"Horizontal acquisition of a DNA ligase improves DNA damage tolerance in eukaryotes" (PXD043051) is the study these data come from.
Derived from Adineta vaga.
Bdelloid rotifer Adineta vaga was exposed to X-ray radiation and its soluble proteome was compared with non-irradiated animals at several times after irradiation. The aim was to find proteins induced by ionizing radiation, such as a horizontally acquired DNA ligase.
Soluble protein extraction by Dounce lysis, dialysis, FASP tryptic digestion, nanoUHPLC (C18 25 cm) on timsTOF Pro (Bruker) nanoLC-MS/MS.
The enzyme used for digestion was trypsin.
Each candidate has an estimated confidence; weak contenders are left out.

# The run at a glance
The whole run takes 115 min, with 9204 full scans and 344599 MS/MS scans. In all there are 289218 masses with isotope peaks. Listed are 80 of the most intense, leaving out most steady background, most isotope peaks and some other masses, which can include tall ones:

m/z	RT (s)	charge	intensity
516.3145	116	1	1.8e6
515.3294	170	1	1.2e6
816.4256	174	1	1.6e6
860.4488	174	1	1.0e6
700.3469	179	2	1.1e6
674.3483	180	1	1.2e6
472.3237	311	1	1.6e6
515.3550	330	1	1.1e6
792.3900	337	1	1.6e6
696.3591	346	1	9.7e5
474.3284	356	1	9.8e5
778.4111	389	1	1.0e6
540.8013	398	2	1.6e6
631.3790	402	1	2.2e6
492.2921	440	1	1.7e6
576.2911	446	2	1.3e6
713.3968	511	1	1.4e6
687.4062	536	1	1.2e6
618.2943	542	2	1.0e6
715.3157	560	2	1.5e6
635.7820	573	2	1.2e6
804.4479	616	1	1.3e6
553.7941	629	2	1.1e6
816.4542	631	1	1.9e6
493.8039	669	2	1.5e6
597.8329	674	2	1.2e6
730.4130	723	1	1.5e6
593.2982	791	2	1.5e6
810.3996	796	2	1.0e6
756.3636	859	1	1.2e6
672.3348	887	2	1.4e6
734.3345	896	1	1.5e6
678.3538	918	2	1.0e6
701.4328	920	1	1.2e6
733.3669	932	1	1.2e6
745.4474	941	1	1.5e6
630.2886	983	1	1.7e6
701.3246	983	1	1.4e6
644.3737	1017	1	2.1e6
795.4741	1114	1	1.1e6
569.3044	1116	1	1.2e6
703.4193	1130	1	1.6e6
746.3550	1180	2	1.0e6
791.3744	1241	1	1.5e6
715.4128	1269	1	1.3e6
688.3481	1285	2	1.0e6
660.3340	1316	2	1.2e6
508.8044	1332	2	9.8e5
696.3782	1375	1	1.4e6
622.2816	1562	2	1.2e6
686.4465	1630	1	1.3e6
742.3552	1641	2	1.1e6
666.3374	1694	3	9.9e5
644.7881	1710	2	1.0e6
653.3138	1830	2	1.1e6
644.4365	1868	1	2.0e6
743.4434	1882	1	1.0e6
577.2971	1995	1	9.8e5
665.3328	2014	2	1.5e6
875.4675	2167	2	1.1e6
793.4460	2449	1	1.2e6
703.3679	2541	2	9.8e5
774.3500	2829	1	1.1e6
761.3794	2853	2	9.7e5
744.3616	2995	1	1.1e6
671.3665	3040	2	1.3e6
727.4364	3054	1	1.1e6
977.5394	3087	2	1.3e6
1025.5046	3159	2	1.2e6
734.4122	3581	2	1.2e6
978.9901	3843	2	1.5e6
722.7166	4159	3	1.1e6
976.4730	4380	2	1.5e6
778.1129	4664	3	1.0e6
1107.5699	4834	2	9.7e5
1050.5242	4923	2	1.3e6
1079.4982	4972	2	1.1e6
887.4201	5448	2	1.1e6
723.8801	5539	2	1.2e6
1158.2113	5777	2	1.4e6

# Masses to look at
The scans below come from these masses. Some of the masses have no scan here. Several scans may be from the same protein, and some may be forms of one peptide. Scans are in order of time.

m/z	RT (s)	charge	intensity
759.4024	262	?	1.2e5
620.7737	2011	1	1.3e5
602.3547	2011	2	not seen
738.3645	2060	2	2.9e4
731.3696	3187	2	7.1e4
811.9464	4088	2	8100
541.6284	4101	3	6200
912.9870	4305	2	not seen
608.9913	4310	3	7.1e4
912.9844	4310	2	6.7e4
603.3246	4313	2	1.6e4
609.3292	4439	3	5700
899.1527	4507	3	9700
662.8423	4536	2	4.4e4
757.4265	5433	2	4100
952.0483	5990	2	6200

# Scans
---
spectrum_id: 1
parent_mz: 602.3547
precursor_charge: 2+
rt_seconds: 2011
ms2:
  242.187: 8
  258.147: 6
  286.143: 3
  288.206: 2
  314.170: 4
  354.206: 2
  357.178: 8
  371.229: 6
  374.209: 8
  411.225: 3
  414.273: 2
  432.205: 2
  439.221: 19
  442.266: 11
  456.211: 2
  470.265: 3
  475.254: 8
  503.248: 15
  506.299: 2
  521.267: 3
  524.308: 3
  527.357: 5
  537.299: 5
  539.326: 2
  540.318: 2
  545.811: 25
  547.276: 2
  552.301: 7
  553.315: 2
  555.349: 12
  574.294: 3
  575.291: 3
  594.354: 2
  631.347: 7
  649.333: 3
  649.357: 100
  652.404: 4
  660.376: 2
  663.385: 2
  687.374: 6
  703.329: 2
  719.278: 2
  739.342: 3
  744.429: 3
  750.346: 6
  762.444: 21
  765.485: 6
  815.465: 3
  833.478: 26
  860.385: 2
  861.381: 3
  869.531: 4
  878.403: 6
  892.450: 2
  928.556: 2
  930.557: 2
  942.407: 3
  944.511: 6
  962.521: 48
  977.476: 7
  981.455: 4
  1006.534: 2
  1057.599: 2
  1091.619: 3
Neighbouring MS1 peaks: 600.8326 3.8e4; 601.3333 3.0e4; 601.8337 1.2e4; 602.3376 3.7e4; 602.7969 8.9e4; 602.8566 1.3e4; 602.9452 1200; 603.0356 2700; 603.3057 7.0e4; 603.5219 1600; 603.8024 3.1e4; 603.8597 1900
Putative peptide: LKEAIPLYEK, 0.99
Protein: 26S proteasome non-ATPase regulatory subunit 8 (XAT740_LOCUS8220, A0A813ZUT2, Adineta ricciae)
Peak identities: 439.221: y3, 552.301: y4, 649.357: y5, 762.444: y6, 833.478: y7, 962.521: y8, 545.811: y9²⁺, 242.187: b2, 371.229: b3, 442.266: b4, 555.349: b5, 652.404: b6, 765.485: b7, 928.556: b8, 1057.599: b9, 258.147: y2-H2O, 631.347: y5-H2O, 744.429: y6-H2O, 815.465: y7-H2O, 944.511: y8-H2O, 537.299: y9-NH3²⁺, 354.206: b3-NH3, 414.273: a4, 527.357: a5, 314.170: internal EAI, 374.209: internal PLY, 411.225: internal EAIP, 503.248: internal PLYE

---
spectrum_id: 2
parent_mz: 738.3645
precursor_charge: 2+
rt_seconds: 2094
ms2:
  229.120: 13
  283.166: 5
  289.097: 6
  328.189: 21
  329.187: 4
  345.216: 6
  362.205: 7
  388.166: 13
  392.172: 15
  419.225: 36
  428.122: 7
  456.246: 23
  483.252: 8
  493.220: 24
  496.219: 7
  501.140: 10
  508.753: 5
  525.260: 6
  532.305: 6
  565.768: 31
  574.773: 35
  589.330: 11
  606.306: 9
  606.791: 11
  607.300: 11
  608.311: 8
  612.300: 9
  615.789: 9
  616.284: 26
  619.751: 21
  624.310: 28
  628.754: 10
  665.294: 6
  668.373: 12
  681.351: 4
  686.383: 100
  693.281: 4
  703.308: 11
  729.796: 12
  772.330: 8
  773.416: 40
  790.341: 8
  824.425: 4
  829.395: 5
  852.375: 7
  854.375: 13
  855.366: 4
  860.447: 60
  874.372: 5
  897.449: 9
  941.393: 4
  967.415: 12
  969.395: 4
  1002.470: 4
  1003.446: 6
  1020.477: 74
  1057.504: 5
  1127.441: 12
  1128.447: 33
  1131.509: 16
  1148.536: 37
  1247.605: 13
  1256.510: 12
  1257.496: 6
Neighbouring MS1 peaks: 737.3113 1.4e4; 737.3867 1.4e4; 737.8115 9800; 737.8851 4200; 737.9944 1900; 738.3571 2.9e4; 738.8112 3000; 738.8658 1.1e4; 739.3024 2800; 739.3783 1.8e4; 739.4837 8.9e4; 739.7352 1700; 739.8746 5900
Putative peptide: DIVQC(cam)SSPGIGSAGK, 0.99
Protein: a variant or close relative of DUF2252 domain-containing protein (EDS130_LOCUS8034, A0A814LPR5, Adineta ricciae)
Peak identities: 362.205: y4, 419.225: y5, 532.305: y6, 589.330: y7, 686.383: y8, 773.416: y9, 860.447: y10, 1020.477: y11, 1148.536: y12, 574.773: y12²⁺, 1247.605: y13, 624.310: y13²⁺, 229.120: b2, 328.189: b3, 456.246: b4, 703.308: b6, 790.341: b7, 1057.504: b10, 668.373: y8-H2O, 1002.470: y11-H2O, 1003.446: y11-NH3, 1131.509: y12-NH3, 565.768: y12-H2O²⁺, 615.789: y13-NH3²⁺, 772.330: b7-H2O, 289.097: internal QC(cam), 388.166: internal VQC(cam)

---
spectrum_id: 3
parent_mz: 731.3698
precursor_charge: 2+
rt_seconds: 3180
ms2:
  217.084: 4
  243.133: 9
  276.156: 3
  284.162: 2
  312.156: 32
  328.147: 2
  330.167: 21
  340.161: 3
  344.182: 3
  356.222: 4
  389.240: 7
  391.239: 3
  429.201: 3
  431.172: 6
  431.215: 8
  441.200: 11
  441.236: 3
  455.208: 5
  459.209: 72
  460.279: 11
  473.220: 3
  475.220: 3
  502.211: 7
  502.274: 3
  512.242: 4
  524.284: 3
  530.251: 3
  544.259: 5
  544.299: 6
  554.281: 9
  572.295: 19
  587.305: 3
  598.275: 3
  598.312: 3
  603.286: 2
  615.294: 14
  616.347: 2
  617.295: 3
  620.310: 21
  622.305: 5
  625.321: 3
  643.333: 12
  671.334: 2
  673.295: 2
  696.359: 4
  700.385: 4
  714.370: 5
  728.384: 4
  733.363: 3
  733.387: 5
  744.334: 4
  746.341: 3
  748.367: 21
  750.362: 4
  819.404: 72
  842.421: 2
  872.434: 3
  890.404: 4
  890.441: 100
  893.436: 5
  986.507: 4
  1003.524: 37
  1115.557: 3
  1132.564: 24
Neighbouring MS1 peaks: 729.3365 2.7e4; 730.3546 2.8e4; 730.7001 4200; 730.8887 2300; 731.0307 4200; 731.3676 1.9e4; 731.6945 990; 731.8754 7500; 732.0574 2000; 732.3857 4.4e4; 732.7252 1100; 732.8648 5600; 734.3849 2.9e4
Putative peptide: DTLEIAAQC(cam)AIEK, 0.99
Protein: 26S proteasome non-ATPase regulatory subunit 8 (XAT740_LOCUS8220, A0A813ZUT2, Adineta ricciae)
Peak identities: 276.156: y2, 389.240: y3, 460.279: y4, 620.310: y5, 748.367: y6, 819.404: y7, 890.441: y8, 1003.524: y9, 502.274: y9²⁺, 1132.564: y10, 217.084: b2, 330.167: b3, 459.209: b4, 572.295: b5, 643.333: b6, 714.370: b7, 842.421: b8, 603.286: y5-NH3, 872.434: y8-H2O, 986.507: y9-NH3, 1115.557: y10-NH3, 312.156: b3-H2O, 441.200: b4-H2O, 554.281: b5-H2O, 625.321: b6-H2O, 696.359: b7-H2O, 431.215: a4, 544.299: a5, 243.133: internal LE, 344.182: internal TLE, 356.222: internal LEI, 431.172: internal AAQC(cam), 473.220: internal QC(cam)AI

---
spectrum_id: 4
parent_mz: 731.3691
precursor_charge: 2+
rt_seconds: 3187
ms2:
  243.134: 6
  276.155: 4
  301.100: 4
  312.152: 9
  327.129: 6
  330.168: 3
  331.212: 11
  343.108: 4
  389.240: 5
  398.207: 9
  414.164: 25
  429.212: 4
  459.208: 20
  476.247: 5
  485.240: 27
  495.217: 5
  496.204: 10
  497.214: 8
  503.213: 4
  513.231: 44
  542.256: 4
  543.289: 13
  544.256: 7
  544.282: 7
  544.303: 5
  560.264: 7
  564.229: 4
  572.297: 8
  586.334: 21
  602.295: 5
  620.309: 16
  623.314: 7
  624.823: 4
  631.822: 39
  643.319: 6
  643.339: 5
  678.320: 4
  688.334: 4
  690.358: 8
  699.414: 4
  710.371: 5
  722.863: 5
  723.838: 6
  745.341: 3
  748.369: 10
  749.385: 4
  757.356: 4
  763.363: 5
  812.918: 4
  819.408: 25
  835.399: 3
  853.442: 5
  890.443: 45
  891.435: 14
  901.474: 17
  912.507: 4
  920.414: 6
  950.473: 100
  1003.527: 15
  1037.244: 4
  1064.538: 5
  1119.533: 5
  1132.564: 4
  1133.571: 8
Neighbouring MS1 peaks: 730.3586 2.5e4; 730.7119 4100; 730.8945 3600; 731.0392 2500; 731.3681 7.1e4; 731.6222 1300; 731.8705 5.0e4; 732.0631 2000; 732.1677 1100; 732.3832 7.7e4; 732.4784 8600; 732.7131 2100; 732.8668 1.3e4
Same precursor as scan 3 and at about the same time. The peaks in common include that scan's y2, y3, y5, y6, y7, y8, y9 and y10.
Putative peptide: DTLEIAAQC(cam)AIEK, 0.99
Protein: 26S proteasome non-ATPase regulatory subunit 8 (XAT740_LOCUS8220, A0A813ZUT2, Adineta ricciae)
Peak identities: 276.155: y2, 389.240: y3, 620.309: y5, 748.369: y6, 819.408: y7, 890.443: y8, 1003.527: y9, 1132.564: y10, 330.168: b3, 459.208: b4, 572.297: b5, 643.339: b6, 602.295: y5-H2O, 312.152: b3-H2O, 544.303: a5, 722.863: precursor-NH3²⁺

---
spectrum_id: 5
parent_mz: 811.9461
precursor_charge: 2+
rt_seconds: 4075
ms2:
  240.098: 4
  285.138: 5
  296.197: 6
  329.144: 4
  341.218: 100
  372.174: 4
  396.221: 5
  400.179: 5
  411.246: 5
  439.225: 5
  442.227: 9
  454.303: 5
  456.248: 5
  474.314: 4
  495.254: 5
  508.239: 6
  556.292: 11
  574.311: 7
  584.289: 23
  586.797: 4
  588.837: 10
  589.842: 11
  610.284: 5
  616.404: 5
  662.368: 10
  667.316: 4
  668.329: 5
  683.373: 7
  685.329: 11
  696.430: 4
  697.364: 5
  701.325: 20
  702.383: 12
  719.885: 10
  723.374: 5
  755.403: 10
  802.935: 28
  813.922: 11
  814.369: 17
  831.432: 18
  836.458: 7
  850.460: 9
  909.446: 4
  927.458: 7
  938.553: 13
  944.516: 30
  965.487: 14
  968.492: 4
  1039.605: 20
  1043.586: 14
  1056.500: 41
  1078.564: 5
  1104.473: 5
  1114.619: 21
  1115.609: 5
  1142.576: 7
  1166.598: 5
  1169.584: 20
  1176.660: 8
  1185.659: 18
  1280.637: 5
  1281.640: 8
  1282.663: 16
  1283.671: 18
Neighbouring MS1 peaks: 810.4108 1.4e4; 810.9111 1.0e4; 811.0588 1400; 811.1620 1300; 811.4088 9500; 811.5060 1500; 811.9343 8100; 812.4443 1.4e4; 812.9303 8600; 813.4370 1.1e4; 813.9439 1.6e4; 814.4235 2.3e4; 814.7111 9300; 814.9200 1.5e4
Putative peptide: LADFHTELELLPPK, 0.99
Protein: 26S proteasome non-ATPase regulatory subunit 8 (XAT740_LOCUS8220, A0A813ZUT2, Adineta ricciae)
Peak identities: 341.218: y3, 454.303: y4, 696.430: y6, 938.553: y8, 1039.605: y9, 1176.660: y10, 588.837: y10²⁺, 662.368: y11²⁺, 719.885: y12²⁺, 755.403: y13²⁺, 584.289: b5, 685.329: b6, 814.369: b7, 927.458: b8, 1056.500: b9, 1169.584: b10, 1282.663: b11, 667.316: b6-H2O, 909.446: b8-H2O, 556.292: a5, 802.935: precursor-H2O²⁺, 372.174: internal ELE, 1283.671: b11 M+1

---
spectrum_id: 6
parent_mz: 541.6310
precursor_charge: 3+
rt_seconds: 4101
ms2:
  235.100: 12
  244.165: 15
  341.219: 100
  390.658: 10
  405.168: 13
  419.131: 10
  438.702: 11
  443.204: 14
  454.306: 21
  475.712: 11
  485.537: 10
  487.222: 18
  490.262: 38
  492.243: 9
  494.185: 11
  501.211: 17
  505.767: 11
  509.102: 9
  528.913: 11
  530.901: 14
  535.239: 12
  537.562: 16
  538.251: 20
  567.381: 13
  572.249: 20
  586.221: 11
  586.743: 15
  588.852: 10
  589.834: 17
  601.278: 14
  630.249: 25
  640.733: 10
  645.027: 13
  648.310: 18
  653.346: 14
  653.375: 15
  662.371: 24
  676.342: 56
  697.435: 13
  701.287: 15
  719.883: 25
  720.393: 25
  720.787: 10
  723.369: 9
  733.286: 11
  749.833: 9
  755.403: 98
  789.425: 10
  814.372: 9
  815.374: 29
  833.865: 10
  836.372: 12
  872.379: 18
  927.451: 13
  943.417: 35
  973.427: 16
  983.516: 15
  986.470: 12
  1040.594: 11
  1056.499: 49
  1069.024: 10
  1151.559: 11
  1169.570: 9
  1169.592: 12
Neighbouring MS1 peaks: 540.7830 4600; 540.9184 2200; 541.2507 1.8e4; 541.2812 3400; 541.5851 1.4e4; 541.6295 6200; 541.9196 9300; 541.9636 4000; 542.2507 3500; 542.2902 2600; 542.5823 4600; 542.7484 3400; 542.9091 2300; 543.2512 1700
Same neutral mass as scan 5, in a different charge state and at about the same time. The peaks in common include that scan's b8, b9, b10, y3, y4, y11²⁺, y12²⁺ and y13²⁺.
Putative peptide: LADFHTELELLPPK, 0.99
Protein: 26S proteasome non-ATPase regulatory subunit 8 (XAT740_LOCUS8220, A0A813ZUT2, Adineta ricciae)
Peak identities: 244.165: y2, 341.219: y3, 454.306: y4, 567.381: y5, 662.371: y11²⁺, 719.883: y12²⁺, 755.403: y13²⁺, 814.372: b7, 927.451: b8, 1056.499: b9, 1169.592: b10, 653.375: y11-H2O²⁺, 1151.559: b10-H2O, 501.211: internal DFHT

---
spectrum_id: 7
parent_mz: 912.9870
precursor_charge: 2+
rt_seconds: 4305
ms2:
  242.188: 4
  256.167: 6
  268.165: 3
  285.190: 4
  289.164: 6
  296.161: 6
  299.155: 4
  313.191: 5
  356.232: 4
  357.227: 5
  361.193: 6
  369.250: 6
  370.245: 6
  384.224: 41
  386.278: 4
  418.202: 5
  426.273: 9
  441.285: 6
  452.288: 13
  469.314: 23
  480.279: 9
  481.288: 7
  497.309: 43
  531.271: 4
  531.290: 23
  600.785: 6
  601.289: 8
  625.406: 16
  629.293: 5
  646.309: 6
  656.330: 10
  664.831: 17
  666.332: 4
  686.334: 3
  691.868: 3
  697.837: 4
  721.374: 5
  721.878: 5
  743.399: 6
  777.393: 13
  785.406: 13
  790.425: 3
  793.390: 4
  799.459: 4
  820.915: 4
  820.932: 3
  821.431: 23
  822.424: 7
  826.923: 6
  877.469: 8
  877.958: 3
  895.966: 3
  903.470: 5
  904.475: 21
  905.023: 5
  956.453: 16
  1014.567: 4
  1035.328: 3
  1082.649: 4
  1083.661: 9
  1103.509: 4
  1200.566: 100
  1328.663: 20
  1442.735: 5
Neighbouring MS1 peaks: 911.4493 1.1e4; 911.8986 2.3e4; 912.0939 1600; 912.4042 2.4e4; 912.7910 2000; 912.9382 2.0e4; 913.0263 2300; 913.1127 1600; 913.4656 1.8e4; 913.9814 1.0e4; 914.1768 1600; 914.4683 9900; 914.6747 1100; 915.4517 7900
Putative peptide: ALAQLKPFYFDLENR, 0.99
Protein: 26S proteasome non-ATPase regulatory subunit 8 (XAT740_LOCUS8220, A0A813ZUT2, Adineta ricciae)
Peak identities: 289.164: y2, 418.202: y3, 531.290: y4, 646.309: y5, 793.390: y6, 956.453: y7, 1103.509: y8, 1200.566: y9, 600.785: y9²⁺, 1328.663: y10, 664.831: y10²⁺, 721.374: y11²⁺, 785.406: y12²⁺, 820.932: y13²⁺, 877.469: y14²⁺, 256.167: b3, 384.224: b4, 497.309: b5, 625.406: b6, 629.293: y5-NH3, 656.330: y10-NH3²⁺, 480.279: b5-NH3, 1014.567: b9-H2O, 356.232: a4, 469.314: a5, 904.475: precursor-NH3²⁺, 242.188: internal LK, 370.245: internal QLK, 426.273: internal LAQL, 441.285: internal AQLK, 601.289: y9²⁺ M+1, 721.878: y11²⁺ M+1

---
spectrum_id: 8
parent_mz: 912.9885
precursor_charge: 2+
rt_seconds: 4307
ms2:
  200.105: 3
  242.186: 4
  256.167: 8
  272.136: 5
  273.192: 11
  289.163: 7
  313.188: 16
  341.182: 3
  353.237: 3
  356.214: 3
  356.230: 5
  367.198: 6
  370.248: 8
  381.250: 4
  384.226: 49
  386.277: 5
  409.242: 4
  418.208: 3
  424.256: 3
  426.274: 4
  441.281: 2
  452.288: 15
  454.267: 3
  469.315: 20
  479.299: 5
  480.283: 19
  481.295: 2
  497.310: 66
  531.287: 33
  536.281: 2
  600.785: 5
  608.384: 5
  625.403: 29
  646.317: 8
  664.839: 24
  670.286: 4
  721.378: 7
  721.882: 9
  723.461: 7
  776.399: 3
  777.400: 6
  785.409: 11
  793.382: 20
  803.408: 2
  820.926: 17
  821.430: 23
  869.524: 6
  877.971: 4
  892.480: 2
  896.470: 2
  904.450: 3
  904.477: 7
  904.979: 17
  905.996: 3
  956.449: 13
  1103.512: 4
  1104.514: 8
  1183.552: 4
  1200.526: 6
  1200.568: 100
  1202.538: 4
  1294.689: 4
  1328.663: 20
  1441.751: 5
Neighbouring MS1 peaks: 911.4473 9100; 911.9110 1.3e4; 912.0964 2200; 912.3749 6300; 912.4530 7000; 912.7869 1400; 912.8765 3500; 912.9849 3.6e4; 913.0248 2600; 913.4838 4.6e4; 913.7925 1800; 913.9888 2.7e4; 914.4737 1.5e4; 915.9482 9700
The same precursor as scan 7 and at about the same time. Recurring here: scan 7's y8, y9, y9²⁺, y10, y10²⁺, y11²⁺, y12²⁺ and y13²⁺.
Putative peptide: ALAQLKPFYFDLENR, 0.99
Protein: 26S proteasome non-ATPase regulatory subunit 8 (XAT740_LOCUS8220, A0A813ZUT2, Adineta ricciae)
Peak identities: 289.163: y2, 418.208: y3, 531.287: y4, 646.317: y5, 793.382: y6, 956.449: y7, 1103.512: y8, 1200.568: y9, 600.785: y9²⁺, 1328.663: y10, 664.839: y10²⁺, 1441.751: y11, 721.378: y11²⁺, 785.409: y12²⁺, 820.926: y13²⁺, 256.167: b3, 384.226: b4, 497.310: b5, 625.403: b6, 869.524: b8, 1294.689: b11, 272.136: y2-NH3, 1183.552: y9-NH3, 776.399: y12-H2O²⁺, 367.198: b4-NH3, 479.299: b5-H2O, 480.283: b5-NH3, 608.384: b6-NH3, 356.230: a4, 469.315: a5, 904.477: precursor-NH3²⁺, 200.105: internal AQ, 242.186: internal LK, 313.188: internal LAQ, 370.248: internal QLK, 426.274: internal LAQL, 441.281: internal AQLK, 670.286: internal PFYFD, 721.882: y11²⁺ M+1, 821.430: y13²⁺ M+1

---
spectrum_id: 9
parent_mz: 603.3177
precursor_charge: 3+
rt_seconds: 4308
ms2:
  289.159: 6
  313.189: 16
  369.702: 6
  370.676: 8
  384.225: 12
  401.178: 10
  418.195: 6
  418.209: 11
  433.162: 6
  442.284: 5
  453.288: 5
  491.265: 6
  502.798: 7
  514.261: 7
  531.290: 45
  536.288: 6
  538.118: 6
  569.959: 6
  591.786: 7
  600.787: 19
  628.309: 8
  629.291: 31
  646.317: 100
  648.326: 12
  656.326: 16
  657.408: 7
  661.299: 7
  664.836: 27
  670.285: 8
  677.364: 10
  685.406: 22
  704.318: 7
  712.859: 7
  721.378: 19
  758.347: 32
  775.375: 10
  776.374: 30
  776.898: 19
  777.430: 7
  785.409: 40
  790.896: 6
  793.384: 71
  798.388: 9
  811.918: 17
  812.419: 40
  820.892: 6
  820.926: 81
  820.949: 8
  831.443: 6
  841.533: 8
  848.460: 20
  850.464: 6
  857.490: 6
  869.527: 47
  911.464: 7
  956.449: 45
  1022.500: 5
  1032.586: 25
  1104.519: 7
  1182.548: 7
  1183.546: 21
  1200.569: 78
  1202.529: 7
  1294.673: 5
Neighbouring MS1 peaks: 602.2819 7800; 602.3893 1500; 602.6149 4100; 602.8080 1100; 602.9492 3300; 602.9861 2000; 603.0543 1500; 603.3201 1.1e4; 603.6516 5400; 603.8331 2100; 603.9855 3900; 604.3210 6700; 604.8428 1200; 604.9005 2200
Putative peptide: unknown

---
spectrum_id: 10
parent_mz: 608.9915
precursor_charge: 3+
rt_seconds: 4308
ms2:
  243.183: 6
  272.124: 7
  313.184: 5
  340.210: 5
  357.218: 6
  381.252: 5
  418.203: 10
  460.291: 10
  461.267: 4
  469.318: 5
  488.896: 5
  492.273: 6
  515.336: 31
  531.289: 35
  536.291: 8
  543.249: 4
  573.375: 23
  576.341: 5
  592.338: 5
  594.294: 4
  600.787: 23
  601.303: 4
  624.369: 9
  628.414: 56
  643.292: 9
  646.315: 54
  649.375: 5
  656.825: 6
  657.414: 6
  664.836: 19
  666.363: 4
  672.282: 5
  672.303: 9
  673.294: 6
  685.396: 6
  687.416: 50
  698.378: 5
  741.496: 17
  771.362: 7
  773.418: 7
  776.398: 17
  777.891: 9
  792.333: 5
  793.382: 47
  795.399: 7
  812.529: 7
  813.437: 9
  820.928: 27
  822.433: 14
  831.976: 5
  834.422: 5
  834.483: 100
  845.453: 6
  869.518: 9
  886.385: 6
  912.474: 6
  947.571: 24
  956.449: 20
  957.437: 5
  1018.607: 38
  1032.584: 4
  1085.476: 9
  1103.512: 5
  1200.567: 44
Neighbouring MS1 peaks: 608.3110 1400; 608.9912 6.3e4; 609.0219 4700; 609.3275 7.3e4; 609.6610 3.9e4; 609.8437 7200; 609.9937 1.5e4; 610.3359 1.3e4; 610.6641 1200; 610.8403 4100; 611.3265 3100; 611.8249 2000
The same neutral mass as scan 7, in a different charge state and at about the same time. Recurring here: that scan's y5, y6, y7, y8, y9, y9²⁺, y10²⁺ and y13²⁺.
Putative peptide: ALAQLKPFYFDLENR, 0.99
Protein: 26S proteasome non-ATPase regulatory subunit 8 (XAT740_LOCUS8220, A0A813ZUT2, Adineta ricciae)
Peak identities: 418.203: y3, 531.289: y4, 646.315: y5, 793.382: y6, 956.449: y7, 1103.512: y8, 1200.567: y9, 600.787: y9²⁺, 664.836: y10²⁺, 820.928: y13²⁺, 869.518: b8, 1032.584: b9, 543.249: y8-H2O²⁺, 776.398: y12-H2O²⁺, 313.184: internal LAQ
Likely also present: EAALFNLATLR, charge 2, m/z 609.84; its peaks: 272.124: b3, 460.291: y4, 573.375: y5, 687.416: y6, 834.483: y7, 947.571: y8, 1018.607: y9

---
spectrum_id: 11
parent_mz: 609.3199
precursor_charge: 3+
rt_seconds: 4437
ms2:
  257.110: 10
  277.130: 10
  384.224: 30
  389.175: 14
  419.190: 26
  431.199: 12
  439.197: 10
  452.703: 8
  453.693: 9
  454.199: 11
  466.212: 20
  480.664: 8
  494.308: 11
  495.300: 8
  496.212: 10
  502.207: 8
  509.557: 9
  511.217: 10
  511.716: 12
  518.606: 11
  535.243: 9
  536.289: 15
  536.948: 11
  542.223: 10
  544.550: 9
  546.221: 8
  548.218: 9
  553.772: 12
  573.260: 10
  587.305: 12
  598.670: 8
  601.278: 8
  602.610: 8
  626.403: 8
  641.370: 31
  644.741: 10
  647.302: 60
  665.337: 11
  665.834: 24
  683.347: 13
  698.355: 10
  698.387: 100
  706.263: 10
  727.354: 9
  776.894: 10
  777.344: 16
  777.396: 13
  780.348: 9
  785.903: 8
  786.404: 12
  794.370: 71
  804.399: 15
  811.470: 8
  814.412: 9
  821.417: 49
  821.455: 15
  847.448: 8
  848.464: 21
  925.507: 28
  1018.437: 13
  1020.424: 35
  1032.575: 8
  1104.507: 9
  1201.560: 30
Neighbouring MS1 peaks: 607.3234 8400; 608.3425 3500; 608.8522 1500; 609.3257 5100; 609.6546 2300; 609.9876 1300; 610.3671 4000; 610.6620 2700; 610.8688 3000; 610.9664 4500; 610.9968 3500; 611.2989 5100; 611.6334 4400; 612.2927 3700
Relative to scan 8, this peptide measures about 0.98 Da heavier. Shared peaks include that scan's b4. Moved by the same mass: that scan's y3 to 419.190, y5 to 647.302, y6 to 794.370, y8 to 1104.507, y9 to 1201.560.
Putative peptide: ALAQLKPFYFDLEN(deam)R, 0.95
Protein: 26S proteasome non-ATPase regulatory subunit 8 (XAT740_LOCUS8220, A0A813ZUT2, Adineta ricciae)
Peak identities: 419.190: y3, 647.302: y5, 794.370: y6, 1104.507: y8, 1201.560: y9, 601.278: y9²⁺, 665.337: y10²⁺, 785.903: y12²⁺, 821.417: y13²⁺, 384.224: b4, 1032.575: b9, 777.344: y6-NH3, 389.175: y6-NH3²⁺, 776.894: y12-H2O²⁺, 777.396: y12-NH3²⁺, 536.289: internal KPFY, 786.404: y12²⁺ M+1

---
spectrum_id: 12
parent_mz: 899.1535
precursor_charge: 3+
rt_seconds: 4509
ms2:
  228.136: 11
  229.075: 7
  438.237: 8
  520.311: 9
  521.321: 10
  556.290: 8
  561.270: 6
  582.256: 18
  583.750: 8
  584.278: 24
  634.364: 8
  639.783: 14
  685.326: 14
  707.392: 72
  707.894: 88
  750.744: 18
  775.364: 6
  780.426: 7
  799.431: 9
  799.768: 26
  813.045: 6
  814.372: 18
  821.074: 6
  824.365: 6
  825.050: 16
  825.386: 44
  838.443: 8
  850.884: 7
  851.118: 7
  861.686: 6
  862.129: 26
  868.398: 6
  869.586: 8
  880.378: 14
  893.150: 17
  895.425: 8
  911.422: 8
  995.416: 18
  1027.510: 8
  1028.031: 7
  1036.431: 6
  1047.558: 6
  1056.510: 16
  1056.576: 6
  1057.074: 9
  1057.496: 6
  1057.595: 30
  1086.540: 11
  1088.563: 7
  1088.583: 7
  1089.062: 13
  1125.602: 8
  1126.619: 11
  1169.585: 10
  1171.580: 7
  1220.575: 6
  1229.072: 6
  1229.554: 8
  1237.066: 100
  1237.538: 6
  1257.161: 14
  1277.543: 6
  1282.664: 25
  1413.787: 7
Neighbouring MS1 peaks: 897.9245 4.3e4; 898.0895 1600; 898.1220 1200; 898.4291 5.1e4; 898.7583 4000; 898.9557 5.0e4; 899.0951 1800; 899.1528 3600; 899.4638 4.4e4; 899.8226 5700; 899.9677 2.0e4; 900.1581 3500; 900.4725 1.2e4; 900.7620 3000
Relative to scan 5, the neutral mass is about 1072.56 Da heavier. The peaks in common include that scan's b5, b6, b7, b9, b10 and b11. Shifted by that mass: scan 5's y3 to 1413.787 (y12 here).
Putative peptide: LADFHTELELLPPKDIQTNPYIK, 0.90
Protein: 26S proteasome non-ATPase regulatory subunit 8 (XAT740_LOCUS8220, A0A813ZUT2, Adineta ricciae)
Peak identities: 520.311: y4, 634.364: y5, 1413.787: y12, 707.392: y12²⁺, 1056.576: y18²⁺, 799.431: y20³⁺, 584.278: b5, 685.326: b6, 814.372: b7, 1056.510: b9, 1169.585: b10, 1282.664: b11, 1088.563: b19²⁺, 1047.558: y18-H2O²⁺, 556.290: a5, 893.150: precursor-H2O³⁺, 438.237: internal PPKD, 707.894: y12²⁺ M+1, 1057.074: y18²⁺ M+1, 1089.062: b19²⁺ M+1

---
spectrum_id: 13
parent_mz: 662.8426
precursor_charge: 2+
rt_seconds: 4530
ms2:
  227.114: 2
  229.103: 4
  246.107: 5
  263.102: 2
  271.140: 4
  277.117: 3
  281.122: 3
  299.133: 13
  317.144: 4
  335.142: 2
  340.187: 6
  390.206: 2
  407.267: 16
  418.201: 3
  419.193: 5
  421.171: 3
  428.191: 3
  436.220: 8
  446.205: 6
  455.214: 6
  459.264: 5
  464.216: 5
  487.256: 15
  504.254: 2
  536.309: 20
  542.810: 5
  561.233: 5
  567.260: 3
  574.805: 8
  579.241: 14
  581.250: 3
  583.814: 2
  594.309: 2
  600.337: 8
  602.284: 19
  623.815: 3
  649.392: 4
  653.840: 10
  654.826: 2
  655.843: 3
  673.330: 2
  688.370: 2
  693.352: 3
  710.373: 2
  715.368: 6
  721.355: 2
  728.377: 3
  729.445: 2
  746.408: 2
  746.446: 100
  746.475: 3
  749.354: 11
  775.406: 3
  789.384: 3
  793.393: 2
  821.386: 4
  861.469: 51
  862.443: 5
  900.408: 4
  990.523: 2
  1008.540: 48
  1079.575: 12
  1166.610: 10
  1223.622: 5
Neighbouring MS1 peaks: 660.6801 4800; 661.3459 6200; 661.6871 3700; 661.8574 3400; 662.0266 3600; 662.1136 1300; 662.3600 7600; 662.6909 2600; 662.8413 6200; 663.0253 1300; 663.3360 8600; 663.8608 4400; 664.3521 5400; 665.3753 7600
Putative peptide: TGSAFDPIEFIK, 0.99
Protein: Synaptogyrin (EDS130_LOCUS9696, A0A813ZGR8, Adineta ricciae)
Peak identities: 407.267: y3, 536.309: y4, 649.392: y5, 746.446: y6, 861.469: y7, 1008.540: y8, 1079.575: y9, 1166.610: y10, 583.814: y10²⁺, 1223.622: y11, 246.107: b3, 317.144: b4, 464.216: b5, 579.241: b6, 789.384: b8, 990.523: y8-H2O, 574.805: y10-H2O²⁺, 299.133: b4-H2O, 446.205: b5-H2O, 561.233: b6-H2O, 900.408: b9-H2O, 436.220: a5, 653.840: precursor-H2O²⁺, 263.102: internal FD, 277.117: internal EF, 340.187: internal PIE, 421.171: internal SAFD, 455.214: internal DPIE, 487.256: internal PIEF, 600.337: internal PIEFI

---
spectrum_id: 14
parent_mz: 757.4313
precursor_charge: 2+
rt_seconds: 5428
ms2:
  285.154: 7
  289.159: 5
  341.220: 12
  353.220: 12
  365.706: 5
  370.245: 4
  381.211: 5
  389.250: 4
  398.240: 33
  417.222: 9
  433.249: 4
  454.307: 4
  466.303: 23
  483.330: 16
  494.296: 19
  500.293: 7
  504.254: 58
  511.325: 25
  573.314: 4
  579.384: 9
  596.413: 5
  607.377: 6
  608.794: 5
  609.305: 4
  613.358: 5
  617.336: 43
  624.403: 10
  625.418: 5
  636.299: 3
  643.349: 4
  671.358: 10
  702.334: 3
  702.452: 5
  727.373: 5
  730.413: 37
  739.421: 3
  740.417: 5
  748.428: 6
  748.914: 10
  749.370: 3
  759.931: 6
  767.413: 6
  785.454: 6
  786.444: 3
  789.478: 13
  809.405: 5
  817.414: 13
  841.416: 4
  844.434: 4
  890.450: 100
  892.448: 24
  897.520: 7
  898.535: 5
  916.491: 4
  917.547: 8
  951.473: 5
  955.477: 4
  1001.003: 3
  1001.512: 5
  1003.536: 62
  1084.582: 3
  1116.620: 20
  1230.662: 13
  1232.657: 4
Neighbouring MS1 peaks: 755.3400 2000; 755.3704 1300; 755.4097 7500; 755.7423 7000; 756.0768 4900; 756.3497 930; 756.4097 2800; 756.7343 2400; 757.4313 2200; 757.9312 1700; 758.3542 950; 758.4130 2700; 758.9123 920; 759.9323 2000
Putative peptide: LGLNLLC(cam)LLSQNR, 0.99
Protein: 26S proteasome non-ATPase regulatory subunit 8 (XAT740_LOCUS8220, A0A813ZUT2, Adineta ricciae)
Peak identities: 289.159: y2, 417.222: y3, 504.254: y4, 617.336: y5, 730.413: y6, 890.450: y7, 1003.536: y8, 1116.620: y9, 1230.662: y10, 398.240: b4, 511.325: b5, 624.403: b6, 897.520: b8, 381.211: b4-NH3, 494.296: b5-NH3, 607.377: b6-NH3, 767.413: b7-NH3, 370.245: a4, 483.330: a5, 596.413: a6, 748.428: precursor-H2O²⁺, 748.914: precursor-NH3²⁺, 285.154: internal GLN, 341.220: internal LNL, 500.293: internal LLC(cam)L

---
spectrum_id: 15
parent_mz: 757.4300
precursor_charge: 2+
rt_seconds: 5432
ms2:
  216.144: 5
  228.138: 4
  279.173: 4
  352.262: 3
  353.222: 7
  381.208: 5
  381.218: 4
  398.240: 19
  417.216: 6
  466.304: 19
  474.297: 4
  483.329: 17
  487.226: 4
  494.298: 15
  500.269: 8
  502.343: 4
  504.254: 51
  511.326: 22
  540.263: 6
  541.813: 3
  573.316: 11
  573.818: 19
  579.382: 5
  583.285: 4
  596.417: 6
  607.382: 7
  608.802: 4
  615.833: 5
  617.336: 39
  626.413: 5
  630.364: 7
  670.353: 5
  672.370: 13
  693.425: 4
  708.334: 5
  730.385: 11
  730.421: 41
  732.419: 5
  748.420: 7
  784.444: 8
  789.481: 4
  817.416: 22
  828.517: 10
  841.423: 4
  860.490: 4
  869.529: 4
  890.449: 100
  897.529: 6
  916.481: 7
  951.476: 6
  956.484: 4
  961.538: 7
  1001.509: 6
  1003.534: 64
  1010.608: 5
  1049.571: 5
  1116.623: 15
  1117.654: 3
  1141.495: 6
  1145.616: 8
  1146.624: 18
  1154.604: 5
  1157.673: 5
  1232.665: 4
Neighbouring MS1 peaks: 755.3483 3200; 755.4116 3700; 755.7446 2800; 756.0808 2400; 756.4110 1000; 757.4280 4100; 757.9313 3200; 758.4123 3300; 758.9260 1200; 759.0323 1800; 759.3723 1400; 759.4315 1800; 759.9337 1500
Same precursor as scan 14 and at about the same time. Shared peaks include that scan's b8, y3, y4, y5, y6, y7, y8 and y9.
Putative peptide: LGLNLLC(cam)LLSQNR, 0.99
Protein: 26S proteasome non-ATPase regulatory subunit 8 (XAT740_LOCUS8220, A0A813ZUT2, Adineta ricciae)
Peak identities: 417.216: y3, 504.254: y4, 617.336: y5, 730.421: y6, 890.449: y7, 1003.534: y8, 1116.623: y9, 615.833: y10²⁺, 672.370: y11²⁺, 398.240: b4, 511.326: b5, 784.444: b7, 897.529: b8, 1010.608: b9, 487.226: y4-NH3, 381.218: b4-NH3, 494.298: b5-NH3, 607.382: b6-NH3, 483.329: a5, 869.529: a8, 748.420: precursor-H2O²⁺

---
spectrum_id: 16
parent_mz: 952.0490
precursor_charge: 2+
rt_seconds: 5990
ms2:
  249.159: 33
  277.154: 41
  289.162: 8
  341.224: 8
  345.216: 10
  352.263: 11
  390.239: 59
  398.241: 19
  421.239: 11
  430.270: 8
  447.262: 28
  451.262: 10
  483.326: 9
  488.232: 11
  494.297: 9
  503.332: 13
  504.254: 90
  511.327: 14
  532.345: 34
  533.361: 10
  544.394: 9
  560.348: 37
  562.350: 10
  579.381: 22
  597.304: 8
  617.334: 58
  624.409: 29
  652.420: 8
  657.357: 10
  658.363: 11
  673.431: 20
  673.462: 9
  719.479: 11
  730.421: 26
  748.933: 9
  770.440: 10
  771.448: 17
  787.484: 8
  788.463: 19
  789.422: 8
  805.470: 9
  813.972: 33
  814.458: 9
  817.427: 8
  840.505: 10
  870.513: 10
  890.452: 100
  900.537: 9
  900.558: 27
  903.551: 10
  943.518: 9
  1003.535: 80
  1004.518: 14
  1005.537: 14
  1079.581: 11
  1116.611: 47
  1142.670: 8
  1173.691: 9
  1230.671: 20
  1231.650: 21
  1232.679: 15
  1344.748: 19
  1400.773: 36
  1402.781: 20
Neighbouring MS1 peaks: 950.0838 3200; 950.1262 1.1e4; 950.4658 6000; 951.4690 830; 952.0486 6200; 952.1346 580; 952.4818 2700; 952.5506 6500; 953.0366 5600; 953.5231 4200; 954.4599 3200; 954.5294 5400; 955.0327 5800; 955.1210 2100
Against scan 14, the neutral mass is about 389.24 Da heavier. Shared peaks include scan 14's y2, y4, y5, y6, y7, y8, y9 and y10. Moved by the same mass: that scan's b4 to 787.484 (b7 here), b5 to 900.558 (b8 here).
Putative peptide: YLLLGLNLLC(cam)LLSQNR, 0.99
Protein: 26S proteasome non-ATPase regulatory subunit 8 (XAT740_LOCUS8220, A0A813ZUT2, Adineta ricciae)
Peak identities: 289.162: y2, 504.254: y4, 617.334: y5, 730.421: y6, 890.452: y7, 1003.535: y8, 1116.611: y9, 1230.671: y10, 1400.773: y12, 813.972: y14²⁺, 870.513: y15²⁺, 277.154: b2, 390.239: b3, 503.332: b4, 560.348: b5, 673.431: b6, 787.484: b7, 900.558: b8, 805.470: y14-NH3²⁺, 770.440: b7-NH3, 249.159: a2, 943.518: precursor-NH3²⁺, 398.241: internal LGLN

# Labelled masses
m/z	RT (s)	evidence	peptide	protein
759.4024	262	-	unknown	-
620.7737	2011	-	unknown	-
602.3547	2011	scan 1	LKEAIPLYEK	26S proteasome non-ATPase regulatory subunit 8 (A0A813ZUT2)
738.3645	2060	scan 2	DIVQC(cam)SSPGIGSAGK	a variant or close relative of DUF2252 domain-containing protein (A0A814LPR5)
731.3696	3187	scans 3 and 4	DTLEIAAQC(cam)AIEK	26S proteasome non-ATPase regulatory subunit 8 (A0A813ZUT2)
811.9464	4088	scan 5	LADFHTELELLPPK	26S proteasome non-ATPase regulatory subunit 8 (A0A813ZUT2)
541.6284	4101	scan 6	LADFHTELELLPPK	26S proteasome non-ATPase regulatory subunit 8 (A0A813ZUT2)
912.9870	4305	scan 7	ALAQLKPFYFDLENR	26S proteasome non-ATPase regulatory subunit 8 (A0A813ZUT2)
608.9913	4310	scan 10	ALAQLKPFYFDLENR	26S proteasome non-ATPase regulatory subunit 8 (A0A813ZUT2)
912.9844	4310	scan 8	ALAQLKPFYFDLENR	26S proteasome non-ATPase regulatory subunit 8 (A0A813ZUT2)
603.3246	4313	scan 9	unknown	-
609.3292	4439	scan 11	ALAQLKPFYFDLEN(deam)R	26S proteasome non-ATPase regulatory subunit 8 (A0A813ZUT2)
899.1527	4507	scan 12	LADFHTELELLPPKDIQTNPYIK	26S proteasome non-ATPase regulatory subunit 8 (A0A813ZUT2)
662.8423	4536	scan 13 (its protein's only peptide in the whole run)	TGSAFDPIEFIK	Synaptogyrin (A0A813ZGR8) (rests on one peptide)
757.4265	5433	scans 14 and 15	LGLNLLC(cam)LLSQNR	26S proteasome non-ATPase regulatory subunit 8 (A0A813ZUT2)
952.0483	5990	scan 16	YLLLGLNLLC(cam)LLSQNR	26S proteasome non-ATPase regulatory subunit 8 (A0A813ZUT2)

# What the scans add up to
- Scans 1, 3, 4, 5, 6, 7, 8, 10, 11, 12, 14, 15 and 16: 7 peptides of 26S proteasome non-ATPase regulatory subunit 8 (XAT740_LOCUS8220, A0A813ZUT2, Adineta ricciae). These scans cover residues 12-21, 69-81, 90-104 and 112-150 of its 273 residues.